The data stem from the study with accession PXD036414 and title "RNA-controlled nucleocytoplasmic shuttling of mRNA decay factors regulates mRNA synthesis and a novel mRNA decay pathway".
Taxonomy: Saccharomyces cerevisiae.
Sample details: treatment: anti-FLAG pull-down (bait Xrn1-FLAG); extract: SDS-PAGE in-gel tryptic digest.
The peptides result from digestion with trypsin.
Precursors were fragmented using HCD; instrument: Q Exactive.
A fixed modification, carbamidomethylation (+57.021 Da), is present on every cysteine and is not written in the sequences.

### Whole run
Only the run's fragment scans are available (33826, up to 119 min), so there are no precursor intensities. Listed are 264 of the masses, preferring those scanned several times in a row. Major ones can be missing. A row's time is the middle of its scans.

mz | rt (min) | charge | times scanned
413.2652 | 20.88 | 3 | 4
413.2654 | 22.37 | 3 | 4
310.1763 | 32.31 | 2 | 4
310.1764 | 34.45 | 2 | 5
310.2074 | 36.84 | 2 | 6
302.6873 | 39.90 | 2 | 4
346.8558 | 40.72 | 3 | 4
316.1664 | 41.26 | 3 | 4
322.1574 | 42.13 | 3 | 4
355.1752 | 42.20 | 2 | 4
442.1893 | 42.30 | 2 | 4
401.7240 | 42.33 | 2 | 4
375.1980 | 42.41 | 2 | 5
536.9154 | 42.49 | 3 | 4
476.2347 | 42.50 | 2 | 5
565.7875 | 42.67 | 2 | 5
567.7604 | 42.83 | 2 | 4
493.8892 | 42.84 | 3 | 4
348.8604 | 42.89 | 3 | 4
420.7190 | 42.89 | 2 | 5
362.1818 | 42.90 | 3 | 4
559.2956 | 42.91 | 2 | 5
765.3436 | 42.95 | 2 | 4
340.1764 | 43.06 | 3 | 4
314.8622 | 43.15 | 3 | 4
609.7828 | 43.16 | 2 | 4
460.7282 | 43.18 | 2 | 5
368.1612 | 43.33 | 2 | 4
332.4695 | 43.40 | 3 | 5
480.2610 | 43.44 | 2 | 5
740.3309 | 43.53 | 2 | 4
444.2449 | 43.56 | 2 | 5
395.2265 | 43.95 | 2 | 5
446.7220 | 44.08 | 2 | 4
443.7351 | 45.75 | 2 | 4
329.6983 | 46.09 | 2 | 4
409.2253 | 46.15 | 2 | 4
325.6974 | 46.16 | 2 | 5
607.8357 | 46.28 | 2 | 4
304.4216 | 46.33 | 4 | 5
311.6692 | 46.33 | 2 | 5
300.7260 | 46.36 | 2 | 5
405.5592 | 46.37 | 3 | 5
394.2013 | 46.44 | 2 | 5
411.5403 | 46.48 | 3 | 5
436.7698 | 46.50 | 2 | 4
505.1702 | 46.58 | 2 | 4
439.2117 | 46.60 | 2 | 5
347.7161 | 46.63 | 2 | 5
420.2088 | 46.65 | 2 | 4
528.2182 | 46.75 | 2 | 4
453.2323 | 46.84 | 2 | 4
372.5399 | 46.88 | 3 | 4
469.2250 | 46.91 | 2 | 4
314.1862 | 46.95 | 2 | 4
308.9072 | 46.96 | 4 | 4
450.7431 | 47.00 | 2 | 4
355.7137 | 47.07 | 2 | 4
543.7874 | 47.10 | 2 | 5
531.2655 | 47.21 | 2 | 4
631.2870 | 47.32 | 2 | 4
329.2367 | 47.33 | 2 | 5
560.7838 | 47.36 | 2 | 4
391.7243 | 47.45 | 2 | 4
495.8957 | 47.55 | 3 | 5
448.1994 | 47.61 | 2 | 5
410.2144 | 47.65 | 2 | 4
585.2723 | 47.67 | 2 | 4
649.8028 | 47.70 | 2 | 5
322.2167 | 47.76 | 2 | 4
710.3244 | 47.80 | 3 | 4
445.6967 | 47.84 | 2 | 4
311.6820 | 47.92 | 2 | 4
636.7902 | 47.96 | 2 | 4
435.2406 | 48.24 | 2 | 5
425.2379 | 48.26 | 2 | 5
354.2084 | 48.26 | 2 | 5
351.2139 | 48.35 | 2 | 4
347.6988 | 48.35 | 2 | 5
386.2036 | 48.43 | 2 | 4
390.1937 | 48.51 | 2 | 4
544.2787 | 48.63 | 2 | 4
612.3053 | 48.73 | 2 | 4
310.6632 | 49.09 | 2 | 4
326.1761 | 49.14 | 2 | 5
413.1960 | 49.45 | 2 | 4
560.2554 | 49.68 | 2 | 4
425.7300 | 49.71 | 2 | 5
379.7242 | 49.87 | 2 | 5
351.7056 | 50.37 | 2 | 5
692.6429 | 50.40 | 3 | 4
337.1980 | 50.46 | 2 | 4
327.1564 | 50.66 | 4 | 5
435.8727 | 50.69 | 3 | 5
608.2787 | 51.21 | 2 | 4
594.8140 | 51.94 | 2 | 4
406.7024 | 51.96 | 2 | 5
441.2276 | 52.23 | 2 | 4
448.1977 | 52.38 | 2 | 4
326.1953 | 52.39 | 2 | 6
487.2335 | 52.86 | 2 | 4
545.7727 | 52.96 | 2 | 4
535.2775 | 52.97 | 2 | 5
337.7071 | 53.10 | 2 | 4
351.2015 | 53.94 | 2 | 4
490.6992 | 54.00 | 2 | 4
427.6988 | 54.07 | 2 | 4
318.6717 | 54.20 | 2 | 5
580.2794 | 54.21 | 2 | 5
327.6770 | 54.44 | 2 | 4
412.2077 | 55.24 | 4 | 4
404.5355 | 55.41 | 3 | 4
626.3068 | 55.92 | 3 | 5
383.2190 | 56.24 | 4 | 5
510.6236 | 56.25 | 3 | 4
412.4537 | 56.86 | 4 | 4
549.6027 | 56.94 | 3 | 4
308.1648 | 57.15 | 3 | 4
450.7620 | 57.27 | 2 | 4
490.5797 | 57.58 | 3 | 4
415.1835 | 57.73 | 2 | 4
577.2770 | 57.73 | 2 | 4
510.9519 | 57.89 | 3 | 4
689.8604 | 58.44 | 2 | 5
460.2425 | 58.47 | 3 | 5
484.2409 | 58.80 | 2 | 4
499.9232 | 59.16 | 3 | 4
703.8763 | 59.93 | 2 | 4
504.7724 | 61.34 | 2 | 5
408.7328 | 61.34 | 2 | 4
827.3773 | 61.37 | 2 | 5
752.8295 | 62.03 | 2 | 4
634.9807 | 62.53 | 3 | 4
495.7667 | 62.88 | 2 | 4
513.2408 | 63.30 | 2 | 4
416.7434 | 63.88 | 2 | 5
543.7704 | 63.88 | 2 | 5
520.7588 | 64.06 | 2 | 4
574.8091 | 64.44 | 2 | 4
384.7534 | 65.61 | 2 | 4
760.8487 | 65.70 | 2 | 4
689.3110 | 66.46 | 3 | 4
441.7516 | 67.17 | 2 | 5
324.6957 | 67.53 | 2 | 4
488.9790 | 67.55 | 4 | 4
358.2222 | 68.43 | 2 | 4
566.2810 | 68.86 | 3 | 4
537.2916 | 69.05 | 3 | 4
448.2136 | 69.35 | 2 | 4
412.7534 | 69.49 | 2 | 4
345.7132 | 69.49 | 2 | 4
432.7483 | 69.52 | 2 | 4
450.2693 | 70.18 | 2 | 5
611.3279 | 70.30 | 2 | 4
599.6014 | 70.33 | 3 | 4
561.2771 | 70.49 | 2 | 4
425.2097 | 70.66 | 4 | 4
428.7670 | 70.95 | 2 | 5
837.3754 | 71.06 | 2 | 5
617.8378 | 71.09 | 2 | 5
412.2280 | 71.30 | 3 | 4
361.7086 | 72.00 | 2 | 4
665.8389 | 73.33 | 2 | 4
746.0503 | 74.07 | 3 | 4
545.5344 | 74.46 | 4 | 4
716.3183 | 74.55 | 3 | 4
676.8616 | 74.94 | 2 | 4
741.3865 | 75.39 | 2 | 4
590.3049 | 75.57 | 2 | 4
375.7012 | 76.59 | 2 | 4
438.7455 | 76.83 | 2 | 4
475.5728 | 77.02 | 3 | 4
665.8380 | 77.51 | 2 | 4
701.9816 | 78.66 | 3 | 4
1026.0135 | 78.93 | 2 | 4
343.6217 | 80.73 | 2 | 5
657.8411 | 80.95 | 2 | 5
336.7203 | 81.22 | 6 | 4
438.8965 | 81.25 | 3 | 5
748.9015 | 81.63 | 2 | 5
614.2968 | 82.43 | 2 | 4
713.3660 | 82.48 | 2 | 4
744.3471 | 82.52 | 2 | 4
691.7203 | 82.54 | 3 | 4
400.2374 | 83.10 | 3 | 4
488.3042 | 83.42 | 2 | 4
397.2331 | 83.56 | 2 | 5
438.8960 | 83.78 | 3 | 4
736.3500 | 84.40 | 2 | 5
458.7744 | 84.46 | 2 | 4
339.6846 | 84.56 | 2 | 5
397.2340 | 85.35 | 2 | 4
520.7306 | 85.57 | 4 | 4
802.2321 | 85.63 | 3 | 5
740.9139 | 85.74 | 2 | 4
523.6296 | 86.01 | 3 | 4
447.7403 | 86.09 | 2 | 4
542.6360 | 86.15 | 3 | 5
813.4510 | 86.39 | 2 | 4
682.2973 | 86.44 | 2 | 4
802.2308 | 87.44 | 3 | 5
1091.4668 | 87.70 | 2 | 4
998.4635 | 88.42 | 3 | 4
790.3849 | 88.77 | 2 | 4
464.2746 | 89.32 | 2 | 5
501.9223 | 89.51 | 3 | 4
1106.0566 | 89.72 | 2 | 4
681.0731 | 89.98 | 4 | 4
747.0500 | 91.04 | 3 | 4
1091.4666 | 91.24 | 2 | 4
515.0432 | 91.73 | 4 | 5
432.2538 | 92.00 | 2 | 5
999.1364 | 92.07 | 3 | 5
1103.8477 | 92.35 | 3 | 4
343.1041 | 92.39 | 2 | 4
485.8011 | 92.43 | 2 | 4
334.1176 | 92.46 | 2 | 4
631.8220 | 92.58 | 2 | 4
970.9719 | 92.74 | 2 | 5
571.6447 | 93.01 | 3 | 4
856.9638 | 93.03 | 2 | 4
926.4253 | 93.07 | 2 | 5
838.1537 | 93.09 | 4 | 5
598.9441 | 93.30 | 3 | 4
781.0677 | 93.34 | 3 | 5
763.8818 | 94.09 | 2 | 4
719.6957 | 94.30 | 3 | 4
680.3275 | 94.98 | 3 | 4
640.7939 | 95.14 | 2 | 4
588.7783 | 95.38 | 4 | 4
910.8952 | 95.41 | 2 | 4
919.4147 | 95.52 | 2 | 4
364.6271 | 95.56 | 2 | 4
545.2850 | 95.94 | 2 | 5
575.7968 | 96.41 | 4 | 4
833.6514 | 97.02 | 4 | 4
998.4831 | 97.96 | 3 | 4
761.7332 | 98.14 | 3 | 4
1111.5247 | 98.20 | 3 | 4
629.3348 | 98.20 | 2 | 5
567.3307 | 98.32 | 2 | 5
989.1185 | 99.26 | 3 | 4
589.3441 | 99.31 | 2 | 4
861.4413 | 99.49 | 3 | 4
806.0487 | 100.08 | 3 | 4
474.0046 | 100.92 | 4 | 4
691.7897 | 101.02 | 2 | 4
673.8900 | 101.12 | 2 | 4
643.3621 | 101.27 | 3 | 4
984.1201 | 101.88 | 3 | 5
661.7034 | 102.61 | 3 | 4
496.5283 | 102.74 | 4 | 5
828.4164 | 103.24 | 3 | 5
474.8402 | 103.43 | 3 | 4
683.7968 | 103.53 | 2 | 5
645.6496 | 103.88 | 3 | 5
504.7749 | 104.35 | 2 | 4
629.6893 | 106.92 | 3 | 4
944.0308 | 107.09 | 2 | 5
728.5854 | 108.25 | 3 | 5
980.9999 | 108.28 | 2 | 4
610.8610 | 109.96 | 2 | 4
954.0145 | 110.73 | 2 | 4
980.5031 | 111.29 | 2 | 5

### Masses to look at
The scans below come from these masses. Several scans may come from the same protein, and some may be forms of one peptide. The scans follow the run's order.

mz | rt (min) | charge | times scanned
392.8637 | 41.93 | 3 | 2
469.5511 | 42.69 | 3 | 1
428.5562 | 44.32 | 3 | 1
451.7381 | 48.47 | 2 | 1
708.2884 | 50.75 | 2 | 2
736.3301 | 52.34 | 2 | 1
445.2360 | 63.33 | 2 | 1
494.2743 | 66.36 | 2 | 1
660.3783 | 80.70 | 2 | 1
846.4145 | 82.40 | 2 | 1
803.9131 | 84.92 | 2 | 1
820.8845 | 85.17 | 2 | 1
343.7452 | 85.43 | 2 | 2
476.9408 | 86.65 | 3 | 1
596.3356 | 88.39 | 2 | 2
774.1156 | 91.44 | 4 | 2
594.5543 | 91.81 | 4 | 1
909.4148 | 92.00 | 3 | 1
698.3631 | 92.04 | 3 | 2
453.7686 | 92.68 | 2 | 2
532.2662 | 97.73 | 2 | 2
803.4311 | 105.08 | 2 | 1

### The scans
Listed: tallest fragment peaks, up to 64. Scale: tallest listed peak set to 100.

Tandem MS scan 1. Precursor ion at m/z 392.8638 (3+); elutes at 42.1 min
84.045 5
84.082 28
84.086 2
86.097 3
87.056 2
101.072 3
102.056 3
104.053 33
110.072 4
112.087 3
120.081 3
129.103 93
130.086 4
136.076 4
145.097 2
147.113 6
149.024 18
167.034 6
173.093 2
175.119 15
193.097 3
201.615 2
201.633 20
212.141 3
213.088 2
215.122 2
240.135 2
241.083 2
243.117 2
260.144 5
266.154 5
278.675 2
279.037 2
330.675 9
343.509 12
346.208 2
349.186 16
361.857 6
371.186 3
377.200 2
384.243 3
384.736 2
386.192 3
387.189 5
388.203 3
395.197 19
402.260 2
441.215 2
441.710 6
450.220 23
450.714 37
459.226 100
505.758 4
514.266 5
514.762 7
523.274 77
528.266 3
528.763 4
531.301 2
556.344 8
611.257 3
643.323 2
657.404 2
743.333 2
Peptide candidates:
1. MKQEEEARR [0.99]
Protein: RNA polymerase-associated protein CTR9 (CTR9, P89105)
Fragment matches:
- y1, 175.119
- y3, 402.260
- y3 2+, 201.633
- y4, 531.301
- y4 2+, 266.154
- y5 2+, 330.675
- y6 2+, 395.197
- y7 2+, 459.226
- y8 2+, 523.274
- y8 3+, 349.186
- b2, 260.144
- b3, 388.203
- y5-NH3, 643.323
- y6-H2O 2+, 386.192
- y7-H2O 2+, 450.220
- y7-NH3 2+, 450.714
- y8-NH3 2+, 514.762
- b2-NH3, 243.117
- prec-NH3 3+, 387.189
- imm E-H2O, 84.045
- imm K-NH3, 84.082
- imm Q, 101.072
- imm E, 102.056
- imm M, 104.053
- imm R-NH3, 112.087

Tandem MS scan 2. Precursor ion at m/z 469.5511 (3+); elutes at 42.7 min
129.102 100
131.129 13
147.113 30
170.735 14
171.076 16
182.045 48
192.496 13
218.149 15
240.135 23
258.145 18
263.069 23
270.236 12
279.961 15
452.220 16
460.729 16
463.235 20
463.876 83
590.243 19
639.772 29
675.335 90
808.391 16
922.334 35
Peptide candidates:
1. KVEKPDNCCEK [0.90]
Protein: Eisosome protein SEG1 (SEG1, Q04279)
Fragment matches:
- y1, 147.113
- y7, 922.334
- y9 2+, 590.243
- y10 2+, 639.772
- y1-H2O, 129.102
- y2-H2O, 258.145
- prec-NH3 3+, 463.876

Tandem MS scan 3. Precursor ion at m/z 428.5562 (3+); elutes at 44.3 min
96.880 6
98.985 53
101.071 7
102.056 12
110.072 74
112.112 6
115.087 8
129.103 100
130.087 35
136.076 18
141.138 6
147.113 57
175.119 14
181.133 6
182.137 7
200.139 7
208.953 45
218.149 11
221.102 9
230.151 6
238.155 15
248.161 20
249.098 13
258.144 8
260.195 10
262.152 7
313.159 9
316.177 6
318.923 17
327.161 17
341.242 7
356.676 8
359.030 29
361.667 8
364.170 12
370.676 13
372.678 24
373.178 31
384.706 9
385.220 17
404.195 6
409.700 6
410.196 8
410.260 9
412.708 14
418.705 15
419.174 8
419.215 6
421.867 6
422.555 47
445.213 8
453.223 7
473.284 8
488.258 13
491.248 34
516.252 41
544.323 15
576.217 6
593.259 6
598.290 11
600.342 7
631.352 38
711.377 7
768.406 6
Peptide candidates:
1. RSNSAHSALNAR [0.99]
Protein: Eisosome protein SEG1 (SEG1, Q04279)
Fragment matches:
- y1, 175.119
- y4, 473.284
- y5, 544.323
- y6, 631.352
- y6 2+, 316.177
- y7, 768.406
- y7 2+, 384.706
- b4, 445.213
- b5, 516.252
- b6 2+, 327.161
- b7 2+, 370.676
- b7-H2O 2+, 361.667
- a5, 488.258
- prec-H2O 3+, 422.555
- imm H, 110.072

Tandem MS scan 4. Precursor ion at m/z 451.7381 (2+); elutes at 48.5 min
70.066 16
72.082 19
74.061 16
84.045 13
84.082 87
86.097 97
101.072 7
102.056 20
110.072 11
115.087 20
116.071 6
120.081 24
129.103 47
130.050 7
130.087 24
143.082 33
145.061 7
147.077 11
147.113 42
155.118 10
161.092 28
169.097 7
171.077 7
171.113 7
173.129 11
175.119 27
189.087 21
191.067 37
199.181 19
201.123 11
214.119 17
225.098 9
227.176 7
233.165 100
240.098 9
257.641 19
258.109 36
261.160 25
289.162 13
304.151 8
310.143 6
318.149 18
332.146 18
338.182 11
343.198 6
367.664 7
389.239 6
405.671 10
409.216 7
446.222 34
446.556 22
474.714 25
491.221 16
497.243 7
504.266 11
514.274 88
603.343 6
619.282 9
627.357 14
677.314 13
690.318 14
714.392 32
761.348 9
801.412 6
Peptide candidates:
1. TSSLPNQR [0.99]
Protein: Eisosome protein SEG1 (SEG1, Q04279)
Fragment matches:
- y1, 175.119
- y4, 514.274
- y4 2+, 257.641
- y5, 627.357
- y6, 714.392
- b2, 189.087
- y4-NH3, 497.243
- b2-H2O, 171.077
- b3-H2O, 258.109
- a1, 74.061
- a2, 161.092
- imm P, 70.066
- imm Q-NH3, 84.045
- imm L/I, 86.097
- imm Q, 101.072

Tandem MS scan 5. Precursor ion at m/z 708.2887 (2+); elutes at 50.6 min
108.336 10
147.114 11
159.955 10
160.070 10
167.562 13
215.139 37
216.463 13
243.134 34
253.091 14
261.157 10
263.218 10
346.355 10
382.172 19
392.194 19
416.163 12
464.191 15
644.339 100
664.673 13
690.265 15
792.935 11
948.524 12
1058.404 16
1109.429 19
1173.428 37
Peptide candidates:
1. IEDSDM(+15.99)STEMNK [0.85]
Protein: RNA polymerase-associated protein CTR9 (CTR9, P89105)
Fragment matches:
- y1, 147.114
- y2, 261.157
- y3, 392.194
- y9, 1058.404
- y10, 1173.428
- b2, 243.134
- a2, 215.139

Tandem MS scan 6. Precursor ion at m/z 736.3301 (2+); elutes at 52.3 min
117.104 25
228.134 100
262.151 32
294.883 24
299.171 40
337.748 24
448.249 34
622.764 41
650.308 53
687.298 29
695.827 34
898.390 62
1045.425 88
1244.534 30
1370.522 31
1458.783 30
Peptide candidates:
1. LNAQM(+15.99)TM(+15.99)SDSVSR [0.99]
Protein: Eisosome protein SEG1 (SEG1, Q04279)
Fragment matches:
- y2, 262.151
- y4, 448.249
- y6, 650.308
- y8, 898.390
- y9, 1045.425
- y11 2+, 622.764
- b2, 228.134
- b3, 299.171

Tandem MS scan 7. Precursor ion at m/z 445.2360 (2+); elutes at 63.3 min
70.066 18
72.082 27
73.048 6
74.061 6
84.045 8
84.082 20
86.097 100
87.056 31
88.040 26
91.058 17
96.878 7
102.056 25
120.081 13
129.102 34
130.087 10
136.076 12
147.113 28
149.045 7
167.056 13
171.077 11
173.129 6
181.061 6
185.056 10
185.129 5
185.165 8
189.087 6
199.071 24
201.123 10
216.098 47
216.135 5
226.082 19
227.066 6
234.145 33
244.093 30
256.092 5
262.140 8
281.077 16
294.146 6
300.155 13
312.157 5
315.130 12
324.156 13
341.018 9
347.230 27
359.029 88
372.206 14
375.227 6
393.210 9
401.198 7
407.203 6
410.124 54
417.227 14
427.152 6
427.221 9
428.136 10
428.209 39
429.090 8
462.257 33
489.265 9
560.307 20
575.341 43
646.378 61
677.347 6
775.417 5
Peptide candidates:
1. NEALDLSK [0.99]
Protein: ATP-dependent RNA helicase ROK1 (ROK1, P45818)
Fragment matches:
- y1, 147.113
- y2, 234.145
- y3, 347.230
- y4, 462.257
- y5, 575.341
- y6, 646.378
- y7, 775.417
- b2, 244.093
- b3, 315.130
- y1-H2O, 129.102
- y1-NH3, 130.087
- y2-H2O, 216.135
- b2-H2O, 226.082
- b2-NH3, 227.066
- a1, 87.056
- a2, 216.098
- internal LS-CO, 173.129
- internal AL, 185.129
- internal LS, 201.123
- internal ALD, 300.155
- imm E-H2O, 84.045
- imm K-NH3, 84.082
- imm L/I, 86.097
- imm D, 88.040
- imm E, 102.056

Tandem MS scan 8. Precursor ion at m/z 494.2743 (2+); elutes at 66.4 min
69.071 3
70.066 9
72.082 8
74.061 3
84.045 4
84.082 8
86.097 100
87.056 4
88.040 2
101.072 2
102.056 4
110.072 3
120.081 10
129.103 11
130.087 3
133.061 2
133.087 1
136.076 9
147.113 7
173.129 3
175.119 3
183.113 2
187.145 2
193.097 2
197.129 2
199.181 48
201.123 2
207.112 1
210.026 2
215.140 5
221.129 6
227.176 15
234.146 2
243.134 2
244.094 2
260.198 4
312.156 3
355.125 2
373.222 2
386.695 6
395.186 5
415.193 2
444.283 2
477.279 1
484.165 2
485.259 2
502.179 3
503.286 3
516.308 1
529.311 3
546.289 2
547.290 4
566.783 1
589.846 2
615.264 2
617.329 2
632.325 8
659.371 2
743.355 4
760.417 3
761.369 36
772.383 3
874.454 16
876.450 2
Peptide candidates:
1. ILEENELK [0.99]
Protein: RNA polymerase-associated protein CTR9 (CTR9, P89105)
Fragment matches:
- y1, 147.113
- y2, 260.198
- y4, 503.286
- y5, 632.325
- y6, 761.369
- y7, 874.454
- b2, 227.176
- b4, 485.259
- y1-H2O, 129.103
- y1-NH3, 130.087
- y6-H2O, 743.355
- a2, 199.181
- internal LE-CO, 215.140
- internal LE, 243.134
- internal EN, 244.094
- internal EENE, 502.179
- imm E-H2O, 84.045
- imm K-NH3, 84.082
- imm L/I, 86.097
- imm N, 87.056
- imm E, 102.056

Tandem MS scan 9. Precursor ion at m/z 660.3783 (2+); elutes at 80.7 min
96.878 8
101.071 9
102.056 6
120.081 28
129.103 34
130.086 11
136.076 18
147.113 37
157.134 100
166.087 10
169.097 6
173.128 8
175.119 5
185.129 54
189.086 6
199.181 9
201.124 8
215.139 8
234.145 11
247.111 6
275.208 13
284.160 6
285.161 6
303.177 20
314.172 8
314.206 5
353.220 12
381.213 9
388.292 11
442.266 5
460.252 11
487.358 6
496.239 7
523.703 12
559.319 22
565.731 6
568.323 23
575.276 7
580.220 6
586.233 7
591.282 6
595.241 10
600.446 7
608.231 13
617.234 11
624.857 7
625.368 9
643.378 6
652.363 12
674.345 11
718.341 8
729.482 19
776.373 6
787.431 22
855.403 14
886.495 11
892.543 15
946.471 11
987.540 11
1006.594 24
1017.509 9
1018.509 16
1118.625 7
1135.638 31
Peptide candidates:
1. AIENYELVLKK [0.90]
Protein: RNA polymerase-associated protein CTR9 (CTR9, P89105)
Fragment matches:
- y1, 147.113
- y2, 275.208
- y3, 388.292
- y4, 487.358
- y5, 600.446
- y6, 729.482
- y7, 892.543
- y8, 1006.594
- y9, 1135.638
- y9 2+, 568.323
- b2, 185.129
- b3, 314.172
- b5, 591.282
- y1-H2O, 129.103
- y1-NH3, 130.086
- y9-H2O 2+, 559.319
- a2, 157.134
- imm E, 102.056
- imm Y, 136.076

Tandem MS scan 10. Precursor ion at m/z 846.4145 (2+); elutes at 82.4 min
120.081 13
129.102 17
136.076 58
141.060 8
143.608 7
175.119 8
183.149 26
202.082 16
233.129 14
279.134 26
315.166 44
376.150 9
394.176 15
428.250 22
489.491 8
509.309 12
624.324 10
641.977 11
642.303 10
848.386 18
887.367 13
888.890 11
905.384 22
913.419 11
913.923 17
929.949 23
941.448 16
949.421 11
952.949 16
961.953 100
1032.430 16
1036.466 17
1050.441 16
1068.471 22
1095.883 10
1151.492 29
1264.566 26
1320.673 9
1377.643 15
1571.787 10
Peptide candidates:
1. NSLLLDSTPEEVSCK [0.99]
Protein: Nucleoporin NUP188 (NUP188, P52593)
Fragment matches:
- y3, 394.176
- y7, 848.386
- y8, 949.421
- y9, 1036.466
- y10, 1151.492
- y11, 1264.566
- y12, 1377.643
- b2, 202.082
- b3, 315.166
- b4, 428.250
- y1-H2O, 129.102

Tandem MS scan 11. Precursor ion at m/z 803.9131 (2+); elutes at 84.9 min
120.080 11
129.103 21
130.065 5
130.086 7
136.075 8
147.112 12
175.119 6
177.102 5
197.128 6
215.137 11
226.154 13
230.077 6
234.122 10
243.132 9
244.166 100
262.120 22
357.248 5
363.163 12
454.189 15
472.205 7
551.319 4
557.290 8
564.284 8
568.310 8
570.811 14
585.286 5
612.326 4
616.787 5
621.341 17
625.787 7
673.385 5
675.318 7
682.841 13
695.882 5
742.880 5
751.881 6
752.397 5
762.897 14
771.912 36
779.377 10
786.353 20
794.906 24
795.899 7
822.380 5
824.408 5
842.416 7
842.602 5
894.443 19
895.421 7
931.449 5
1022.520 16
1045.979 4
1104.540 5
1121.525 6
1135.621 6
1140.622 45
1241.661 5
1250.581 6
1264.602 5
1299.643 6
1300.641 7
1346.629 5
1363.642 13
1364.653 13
Peptide candidates:
1. ELNDLKEFNM(+15.99)IPK [0.99]
Protein: RNA polymerase-associated protein CTR9 (CTR9, P89105)
Fragment matches:
- y1, 147.112
- y2, 244.166
- y3, 357.248
- y7, 894.443
- y8, 1022.520
- y9, 1135.621
- y9 2+, 568.310
- y11 2+, 682.841
- b2, 243.132
- b4, 472.205
- b5, 585.286
- b7, 842.416
- b10, 1250.581
- b10 2+, 625.787
- b11, 1363.642
- y1-H2O, 129.103
- y1-NH3, 130.086
- y2-H2O, 226.154
- b4-H2O, 454.189
- b7-H2O, 824.408
- b10-H2O 2+, 616.787
- b11-NH3, 1346.629
- a2, 215.137
- a5, 557.290
- prec-CH4SO 2+, 771.912
- prec-H2O 2+, 794.906
- internal ND, 230.077
- internal FN-CO, 234.122
- internal FN, 262.120
- imm F, 120.080
- b11 isotope, 1364.653

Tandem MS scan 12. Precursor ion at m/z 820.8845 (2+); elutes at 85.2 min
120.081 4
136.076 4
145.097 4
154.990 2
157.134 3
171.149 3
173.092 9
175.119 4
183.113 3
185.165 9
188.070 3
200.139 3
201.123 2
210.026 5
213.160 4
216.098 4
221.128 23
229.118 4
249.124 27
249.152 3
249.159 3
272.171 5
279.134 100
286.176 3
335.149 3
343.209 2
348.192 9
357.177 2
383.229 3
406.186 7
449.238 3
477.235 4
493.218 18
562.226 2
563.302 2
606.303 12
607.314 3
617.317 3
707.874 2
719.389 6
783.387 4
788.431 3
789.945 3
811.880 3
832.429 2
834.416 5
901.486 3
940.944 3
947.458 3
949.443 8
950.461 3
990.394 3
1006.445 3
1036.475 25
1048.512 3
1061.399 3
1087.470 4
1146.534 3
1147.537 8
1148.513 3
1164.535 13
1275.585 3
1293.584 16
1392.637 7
Peptide candidates:
1. TFVEQSDDILSACR [0.99]
Protein: ATP-dependent RNA helicase ROK1 (ROK1, P45818)
Fragment matches:
- y1, 175.119
- y2, 335.149
- y3, 406.186
- y4, 493.218
- y5, 606.303
- y6, 719.389
- y7, 834.416
- y8, 949.443
- y9, 1036.475
- y10, 1164.535
- y11, 1293.584
- y12, 1392.637
- b2, 249.124
- b3, 348.192
- b4, 477.235
- y10-H2O, 1146.534
- a2, 221.128
- a4, 449.238
- prec-H2O 2+, 811.880
- internal LS-H2O, 183.113
- internal LS, 201.123
- internal QS, 216.098
- internal VE, 229.118
- internal VEQ, 357.177
- imm F, 120.081

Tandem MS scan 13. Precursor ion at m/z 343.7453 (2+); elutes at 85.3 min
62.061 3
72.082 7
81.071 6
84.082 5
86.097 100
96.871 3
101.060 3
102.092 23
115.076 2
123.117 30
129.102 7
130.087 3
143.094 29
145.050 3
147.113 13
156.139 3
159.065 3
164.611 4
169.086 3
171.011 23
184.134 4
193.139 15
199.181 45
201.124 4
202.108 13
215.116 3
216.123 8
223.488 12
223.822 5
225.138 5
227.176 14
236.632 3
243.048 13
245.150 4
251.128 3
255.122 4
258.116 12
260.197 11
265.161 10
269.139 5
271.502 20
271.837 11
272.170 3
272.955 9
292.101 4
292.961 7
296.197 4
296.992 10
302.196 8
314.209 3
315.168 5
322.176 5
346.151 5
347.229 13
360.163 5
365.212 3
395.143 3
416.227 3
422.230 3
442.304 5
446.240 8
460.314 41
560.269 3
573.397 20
Peptide candidates: unidentified

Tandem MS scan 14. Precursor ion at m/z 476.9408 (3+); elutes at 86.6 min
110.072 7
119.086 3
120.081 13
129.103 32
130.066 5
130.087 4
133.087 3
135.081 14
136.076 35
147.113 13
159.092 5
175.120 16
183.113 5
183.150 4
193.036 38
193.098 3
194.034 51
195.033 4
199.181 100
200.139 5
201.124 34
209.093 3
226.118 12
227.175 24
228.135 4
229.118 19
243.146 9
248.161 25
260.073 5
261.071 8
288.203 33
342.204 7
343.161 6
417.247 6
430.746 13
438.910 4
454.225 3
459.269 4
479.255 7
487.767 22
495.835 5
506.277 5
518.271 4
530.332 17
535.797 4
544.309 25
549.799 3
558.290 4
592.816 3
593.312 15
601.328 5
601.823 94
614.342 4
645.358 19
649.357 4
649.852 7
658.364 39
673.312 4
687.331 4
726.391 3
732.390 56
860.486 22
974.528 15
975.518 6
Peptide candidates:
1. LLDLNKSDLEIR [0.99]
Protein: RNA polymerase-associated protein CTR9 (CTR9, P89105)
Fragment matches:
- y1, 175.120
- y2, 288.203
- y3, 417.247
- y4, 530.332
- y5, 645.358
- y6, 732.390
- y7, 860.486
- y7 2+, 430.746
- y8, 974.528
- y8 2+, 487.767
- y9 2+, 544.309
- y10 2+, 601.823
- y11 2+, 658.364
- b2, 227.175
- b3, 342.204
- y8-NH3 2+, 479.255
- y9-NH3 2+, 535.797
- y10-H2O 2+, 592.816
- y10-NH3 2+, 593.312
- y11-H2O 2+, 649.357
- y11-NH3 2+, 649.852
- a2, 199.181
- internal LN-CO, 200.139
- internal LD-CO, 201.124
- internal LN, 228.135
- internal LD, 229.118
- internal NK, 243.146
- internal DLN, 343.161

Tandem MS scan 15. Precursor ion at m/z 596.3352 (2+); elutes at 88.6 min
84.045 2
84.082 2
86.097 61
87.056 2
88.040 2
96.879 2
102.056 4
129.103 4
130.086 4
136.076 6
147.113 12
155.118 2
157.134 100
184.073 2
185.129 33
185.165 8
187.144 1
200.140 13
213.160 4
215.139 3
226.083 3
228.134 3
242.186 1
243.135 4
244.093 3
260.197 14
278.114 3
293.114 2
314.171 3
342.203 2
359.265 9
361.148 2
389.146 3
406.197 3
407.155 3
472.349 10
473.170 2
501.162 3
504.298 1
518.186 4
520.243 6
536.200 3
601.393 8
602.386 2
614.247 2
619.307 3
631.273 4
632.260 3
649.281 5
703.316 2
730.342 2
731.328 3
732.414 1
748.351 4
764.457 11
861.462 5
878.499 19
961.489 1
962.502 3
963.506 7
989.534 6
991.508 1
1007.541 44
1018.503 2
Against scan 9, this peptide measures about 128.09 Da lighter. The peaks in common include scan 9's b2, b3 and y1. Shifted by that mass: that scan's y4 to 359.265 (y3 here), y5 to 472.349 (y4 here), y6 to 601.393 (y5 here), y7 to 764.457 (y6 here), y8 to 878.499 (y7 here).
Peptide candidates:
1. AIENYELVLK [0.99]
Protein: RNA polymerase-associated protein CTR9 (CTR9, P89105)
Fragment matches:
- y1, 147.113
- y2, 260.197
- y3, 359.265
- y4, 472.349
- y5, 601.393
- y6, 764.457
- y7, 878.499
- y8, 1007.541
- b2, 185.129
- b3, 314.171
- y1-H2O, 129.103
- y1-NH3, 130.086
- y2-H2O, 242.186
- y8-H2O, 989.534
- a2, 157.134
- internal LV-CO, 185.165
- internal LV, 213.160
- internal IE-CO, 215.139
- internal EN-H2O, 226.083
- internal IE, 243.135
- internal EN, 244.093
- internal NY, 278.114
- internal YE, 293.114
- internal ELV, 342.203
- internal ENY-H2O, 389.146
- internal YEL, 406.197
- internal ENY, 407.155
- internal IENY, 520.243
- internal ENYE, 536.200
- imm E-H2O, 84.045
- imm K-NH3, 84.082
- imm L/I, 86.097
- imm N, 87.056
- imm E, 102.056
- imm Y, 136.076

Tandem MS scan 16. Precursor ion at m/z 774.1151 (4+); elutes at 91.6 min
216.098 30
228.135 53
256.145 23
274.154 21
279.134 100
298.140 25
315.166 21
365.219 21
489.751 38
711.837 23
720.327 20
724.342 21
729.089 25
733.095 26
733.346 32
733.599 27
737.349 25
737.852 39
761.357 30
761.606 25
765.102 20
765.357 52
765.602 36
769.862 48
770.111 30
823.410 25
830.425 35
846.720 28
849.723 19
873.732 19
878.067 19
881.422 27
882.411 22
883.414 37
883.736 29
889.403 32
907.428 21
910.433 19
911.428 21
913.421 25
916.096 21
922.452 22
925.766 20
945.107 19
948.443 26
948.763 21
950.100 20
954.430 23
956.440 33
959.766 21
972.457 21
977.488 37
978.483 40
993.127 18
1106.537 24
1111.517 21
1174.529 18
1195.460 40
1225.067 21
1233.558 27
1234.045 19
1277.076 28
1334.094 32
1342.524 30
Peptide candidates: none found

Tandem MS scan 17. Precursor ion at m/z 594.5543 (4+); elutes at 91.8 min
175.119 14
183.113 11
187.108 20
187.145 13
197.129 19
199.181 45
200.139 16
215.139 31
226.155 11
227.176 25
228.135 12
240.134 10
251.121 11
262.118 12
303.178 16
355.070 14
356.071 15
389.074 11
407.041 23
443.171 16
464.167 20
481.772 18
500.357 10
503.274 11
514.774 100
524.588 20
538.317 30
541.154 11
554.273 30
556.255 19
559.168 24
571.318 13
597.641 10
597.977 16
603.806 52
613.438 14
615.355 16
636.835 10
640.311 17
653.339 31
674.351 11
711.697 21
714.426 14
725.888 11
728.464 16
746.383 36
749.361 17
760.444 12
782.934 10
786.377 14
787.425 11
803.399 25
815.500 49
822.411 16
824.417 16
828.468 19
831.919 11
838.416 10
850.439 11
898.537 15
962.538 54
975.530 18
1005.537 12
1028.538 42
Peptide candidates:
1. ELNDLKEFNMIPKEELEQR [0.99]
Protein: RNA polymerase-associated protein CTR9 (CTR9, P89105)
Fragment matches:
- y1, 175.119
- y2, 303.178
- y5, 674.351
- y6, 803.399
- y8, 1028.538
- y8 2+, 514.774
- y9 2+, 571.318
- y10 2+, 636.835
- y13 2+, 831.919
- y14 3+, 597.641
- y17 3+, 711.697
- y6-NH3, 786.377
- b7-H2O, 824.417
- a2, 215.139
- y14 3+ isotope, 597.977
Probably mixed in: ILM(+15.99)SDIVILR (2+, m/z 594.86): b2 227.176, y4 500.357, y5 613.438, y6 728.464, y7 815.500, y8 962.538

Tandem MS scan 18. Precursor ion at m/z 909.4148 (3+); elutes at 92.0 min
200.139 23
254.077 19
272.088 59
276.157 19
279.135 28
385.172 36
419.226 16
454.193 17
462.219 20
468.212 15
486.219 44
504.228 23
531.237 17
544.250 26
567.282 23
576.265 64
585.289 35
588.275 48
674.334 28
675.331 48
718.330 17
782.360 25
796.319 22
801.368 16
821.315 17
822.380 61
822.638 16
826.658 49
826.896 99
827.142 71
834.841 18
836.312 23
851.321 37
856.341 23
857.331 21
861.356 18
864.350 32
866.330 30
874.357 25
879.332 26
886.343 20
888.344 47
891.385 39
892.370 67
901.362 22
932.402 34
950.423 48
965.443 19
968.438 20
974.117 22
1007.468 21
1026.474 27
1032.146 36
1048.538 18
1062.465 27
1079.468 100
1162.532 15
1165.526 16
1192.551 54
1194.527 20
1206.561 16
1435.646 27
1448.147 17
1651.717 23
Peptide candidates:
1. DSSITVAGSSGLSENEIEQM(+15.99)VNDAEK [0.99]
Protein: Import motor subunit, mitochondrial (SSC1, P0CS90)
Fragment matches:
- y2, 276.157
- y4, 462.219
- y5, 576.265
- y6, 675.331
- y7, 822.380
- y8, 950.423
- y9, 1079.468
- y10, 1192.551
- y12, 1435.646
- y12 2+, 718.330
- y14, 1651.717
- y20 2+, 1062.465
- y22 2+, 1162.532
- b5, 504.228
- b7, 674.334
- y8-H2O, 932.402
- y9-H2O 2+, 531.237
- y10-NH3 2+, 588.275
- b3-H2O, 272.088
- b4-H2O, 385.172
- b5-H2O, 486.219
- b6-H2O, 585.289

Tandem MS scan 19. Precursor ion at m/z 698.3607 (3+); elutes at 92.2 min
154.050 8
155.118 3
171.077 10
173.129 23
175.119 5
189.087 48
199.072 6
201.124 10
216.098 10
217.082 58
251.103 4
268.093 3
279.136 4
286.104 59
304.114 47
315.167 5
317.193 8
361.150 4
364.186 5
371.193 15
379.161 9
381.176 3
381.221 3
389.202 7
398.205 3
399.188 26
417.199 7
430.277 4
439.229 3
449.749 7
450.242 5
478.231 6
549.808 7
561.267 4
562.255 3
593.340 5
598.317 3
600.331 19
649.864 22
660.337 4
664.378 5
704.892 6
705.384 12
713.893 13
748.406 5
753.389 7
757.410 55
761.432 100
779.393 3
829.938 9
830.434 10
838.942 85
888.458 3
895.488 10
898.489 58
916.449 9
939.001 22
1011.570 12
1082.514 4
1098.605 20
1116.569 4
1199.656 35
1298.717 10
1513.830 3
Peptide candidates:
1. SESIYSQVTSLHPAYIAAR [0.99]
Protein: RNA polymerase-associated protein CTR9 (CTR9, P89105)
Fragment matches:
- y1, 175.119
- y3, 317.193
- y4, 430.277
- y5, 593.340
- y6, 664.378
- y7, 761.432
- y7 2+, 381.221
- y8, 898.489
- y8 2+, 449.749
- y9, 1011.570
- y10, 1098.605
- y10 2+, 549.808
- y11, 1199.656
- y11 2+, 600.331
- y12, 1298.717
- y12 2+, 649.864
- y13 2+, 713.893
- y14 2+, 757.410
- y15 2+, 838.942
- y16 2+, 895.488
- y17 2+, 939.001
- b2, 217.082
- b3, 304.114
- b4, 417.199
- y13-H2O 2+, 704.892
- y13-NH3 2+, 705.384
- y14-H2O 2+, 748.406
- y15-H2O 2+, 829.938
- y15-NH3 2+, 830.434
- b2-H2O, 199.072
- b3-H2O, 286.104
- b4-H2O, 399.188
- b5-H2O, 562.255
- a2, 189.087
- a4, 389.202
- internal SI-CO, 173.129
- internal SI, 201.124
- internal SQ, 216.098
- internal YS, 251.103
- internal SQV, 315.167
- internal YSQ-H2O, 361.150
- internal SIY, 364.186
- internal YSQ, 379.161
- internal TSLH, 439.229
- internal YSQV, 478.231

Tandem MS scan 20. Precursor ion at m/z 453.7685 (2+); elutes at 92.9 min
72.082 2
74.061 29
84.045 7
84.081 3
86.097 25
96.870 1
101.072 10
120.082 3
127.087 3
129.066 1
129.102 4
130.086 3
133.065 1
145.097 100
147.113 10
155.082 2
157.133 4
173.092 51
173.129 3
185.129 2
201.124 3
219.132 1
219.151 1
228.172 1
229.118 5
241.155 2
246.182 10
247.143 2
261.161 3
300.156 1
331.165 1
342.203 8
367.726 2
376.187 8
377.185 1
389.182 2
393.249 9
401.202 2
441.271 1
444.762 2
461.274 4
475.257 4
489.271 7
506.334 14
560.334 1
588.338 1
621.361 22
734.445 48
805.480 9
Peptide candidates:
1. TALDLFVK [0.99]
Protein: RNA polymerase-associated protein CTR9 (CTR9, P89105)
Fragment matches:
- y1, 147.113
- y2, 246.182
- y3, 393.249
- y4, 506.334
- y5, 621.361
- y6, 734.445
- y6 2+, 367.726
- y7, 805.480
- b2, 173.092
- b4, 401.202
- y1-H2O, 129.102
- y1-NH3, 130.086
- y2-H2O, 228.172
- b2-H2O, 155.082
- a1, 74.061
- a2, 145.097
- prec-H2O 2+, 444.762
- internal AL-CO, 157.133
- internal AL, 185.129
- internal LD-CO, 201.124
- internal FV-CO, 219.151
- internal LD, 229.118
- internal FV, 247.143
- internal LF, 261.161
- internal ALD, 300.156
- internal LDL, 342.203
- internal DLF, 376.187
- internal DLFV, 475.257
- internal LDLF, 489.271
- imm V, 72.082
- imm K-NH3, 84.081
- imm L/I, 86.097
- imm F, 120.082

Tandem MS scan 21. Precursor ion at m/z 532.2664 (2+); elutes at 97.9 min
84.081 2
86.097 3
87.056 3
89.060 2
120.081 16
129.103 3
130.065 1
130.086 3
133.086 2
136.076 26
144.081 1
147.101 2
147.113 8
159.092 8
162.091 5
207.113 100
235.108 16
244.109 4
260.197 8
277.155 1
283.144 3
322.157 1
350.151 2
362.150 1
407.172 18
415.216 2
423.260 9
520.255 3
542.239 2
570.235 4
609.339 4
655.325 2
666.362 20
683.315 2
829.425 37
Peptide candidates:
1. SFYGWYLK [0.99]
Protein: RNA polymerase-associated protein CTR9 (CTR9, P89105)
Fragment matches:
- y1, 147.113
- y2, 260.197
- y3, 423.260
- y4, 609.339
- y5, 666.362
- y6, 829.425
- y6 2+, 415.216
- b2, 235.108
- y1-H2O, 129.103
- y1-NH3, 130.086
- a2, 207.113
- internal GW, 244.109
- internal YL, 277.155
- internal WY-CO, 322.157
- internal WY, 350.151
- internal YGW, 407.172
- internal GWYL, 520.255
- internal YGWY, 570.235
- imm K-NH3, 84.081
- imm L/I, 86.097
- imm F, 120.081
- imm Y, 136.076
- imm W, 159.092

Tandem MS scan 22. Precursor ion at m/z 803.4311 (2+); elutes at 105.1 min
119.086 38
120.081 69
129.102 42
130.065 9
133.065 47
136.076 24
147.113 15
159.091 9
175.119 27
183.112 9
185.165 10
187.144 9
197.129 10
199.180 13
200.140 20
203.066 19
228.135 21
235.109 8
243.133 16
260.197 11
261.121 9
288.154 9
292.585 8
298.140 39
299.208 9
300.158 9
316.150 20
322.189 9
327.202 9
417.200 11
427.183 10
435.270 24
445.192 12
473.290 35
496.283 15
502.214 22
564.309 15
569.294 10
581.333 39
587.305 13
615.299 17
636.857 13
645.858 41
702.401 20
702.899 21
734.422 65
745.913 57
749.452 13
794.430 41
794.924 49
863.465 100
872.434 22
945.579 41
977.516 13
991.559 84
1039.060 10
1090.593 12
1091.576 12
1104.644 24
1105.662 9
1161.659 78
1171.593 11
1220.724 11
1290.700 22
Peptide candidates:
1. DSLEGLKEGLELFR [0.99]
Protein: RNA polymerase-associated protein CTR9 (CTR9, P89105)
Fragment matches:
- y1, 175.119
- y2, 322.189
- y3, 435.270
- y4, 564.309
- y6, 734.422
- y7, 863.465
- y8, 991.559
- y8 2+, 496.283
- y9, 1104.644
- y10, 1161.659
- y10 2+, 581.333
- y11, 1290.700
- y11 2+, 645.858
- y12 2+, 702.401
- y13 2+, 745.913
- b2, 203.066
- b3, 316.150
- b4, 445.192
- b5, 502.214
- b6, 615.299
- b8, 872.434
- b11, 1171.593
- y11-H2O 2+, 636.857
- b3-H2O, 298.140
- b4-H2O, 427.183
- a3, 288.154
- a4, 417.200
- a6, 587.305
- prec-H2O 2+, 794.430
- prec-NH3 2+, 794.924
- internal LE, 243.133
- internal GLK, 299.208
- internal LEG, 300.158
- imm F, 120.081
- y12 2+ isotope, 702.899

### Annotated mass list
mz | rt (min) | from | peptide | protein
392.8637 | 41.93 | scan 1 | MKQEEEARR | CTR9
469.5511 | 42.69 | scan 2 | KVEKPDNCCEK | SEG1
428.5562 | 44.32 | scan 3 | RSNSAHSALNAR | SEG1
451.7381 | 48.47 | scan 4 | TSSLPNQR | SEG1
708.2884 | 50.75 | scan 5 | IEDSDM(+15.99)STEMNK | CTR9
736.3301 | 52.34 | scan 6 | LNAQM(+15.99)TM(+15.99)SDSVSR | SEG1
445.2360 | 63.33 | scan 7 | NEALDLSK | ROK1
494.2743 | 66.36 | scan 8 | ILEENELK | CTR9
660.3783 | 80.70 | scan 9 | AIENYELVLKK | CTR9
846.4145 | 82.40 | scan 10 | NSLLLDSTPEEVSCK | NUP188
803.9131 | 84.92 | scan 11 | ELNDLKEFNM(+15.99)IPK | CTR9
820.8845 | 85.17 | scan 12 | TFVEQSDDILSACR | ROK1
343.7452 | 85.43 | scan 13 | unknown | -
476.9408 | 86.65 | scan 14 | LLDLNKSDLEIR | CTR9
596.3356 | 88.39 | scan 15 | AIENYELVLK | CTR9
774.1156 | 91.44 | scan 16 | unknown | -
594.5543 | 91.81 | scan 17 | ELNDLKEFNMIPKEELEQR | CTR9
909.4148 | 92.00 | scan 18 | DSSITVAGSSGLSENEIEQM(+15.99)VNDAEK | SSC1
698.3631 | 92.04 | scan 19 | SESIYSQVTSLHPAYIAAR | CTR9
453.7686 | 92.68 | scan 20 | TALDLFVK | CTR9
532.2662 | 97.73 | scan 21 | SFYGWYLK | CTR9
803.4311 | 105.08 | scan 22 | DSLEGLKEGLELFR | CTR9

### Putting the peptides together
- Scans 1, 5, 8, 9, 11, 14, 15, 17, 19, 20, 21 and 22: 12 peptides of RNA polymerase-associated protein CTR9 (CTR9, P89105). These scans cover residues 558-576, 589-620, 750-760, 800-807, 848-880, 916-923 and 928-936 of its 1077 residues.
- Scans 2, 3, 4 and 6: 4 peptides of Eisosome protein SEG1 (SEG1, Q04279). These scans cover residues 116-123, 214-225, 476-486 and 619-631 of its 960 residues.
- Scans 7 and 12: 2 peptides of ATP-dependent RNA helicase ROK1 (ROK1, P45818). These scans cover residues 266-273 and 289-302 of its 564 residues.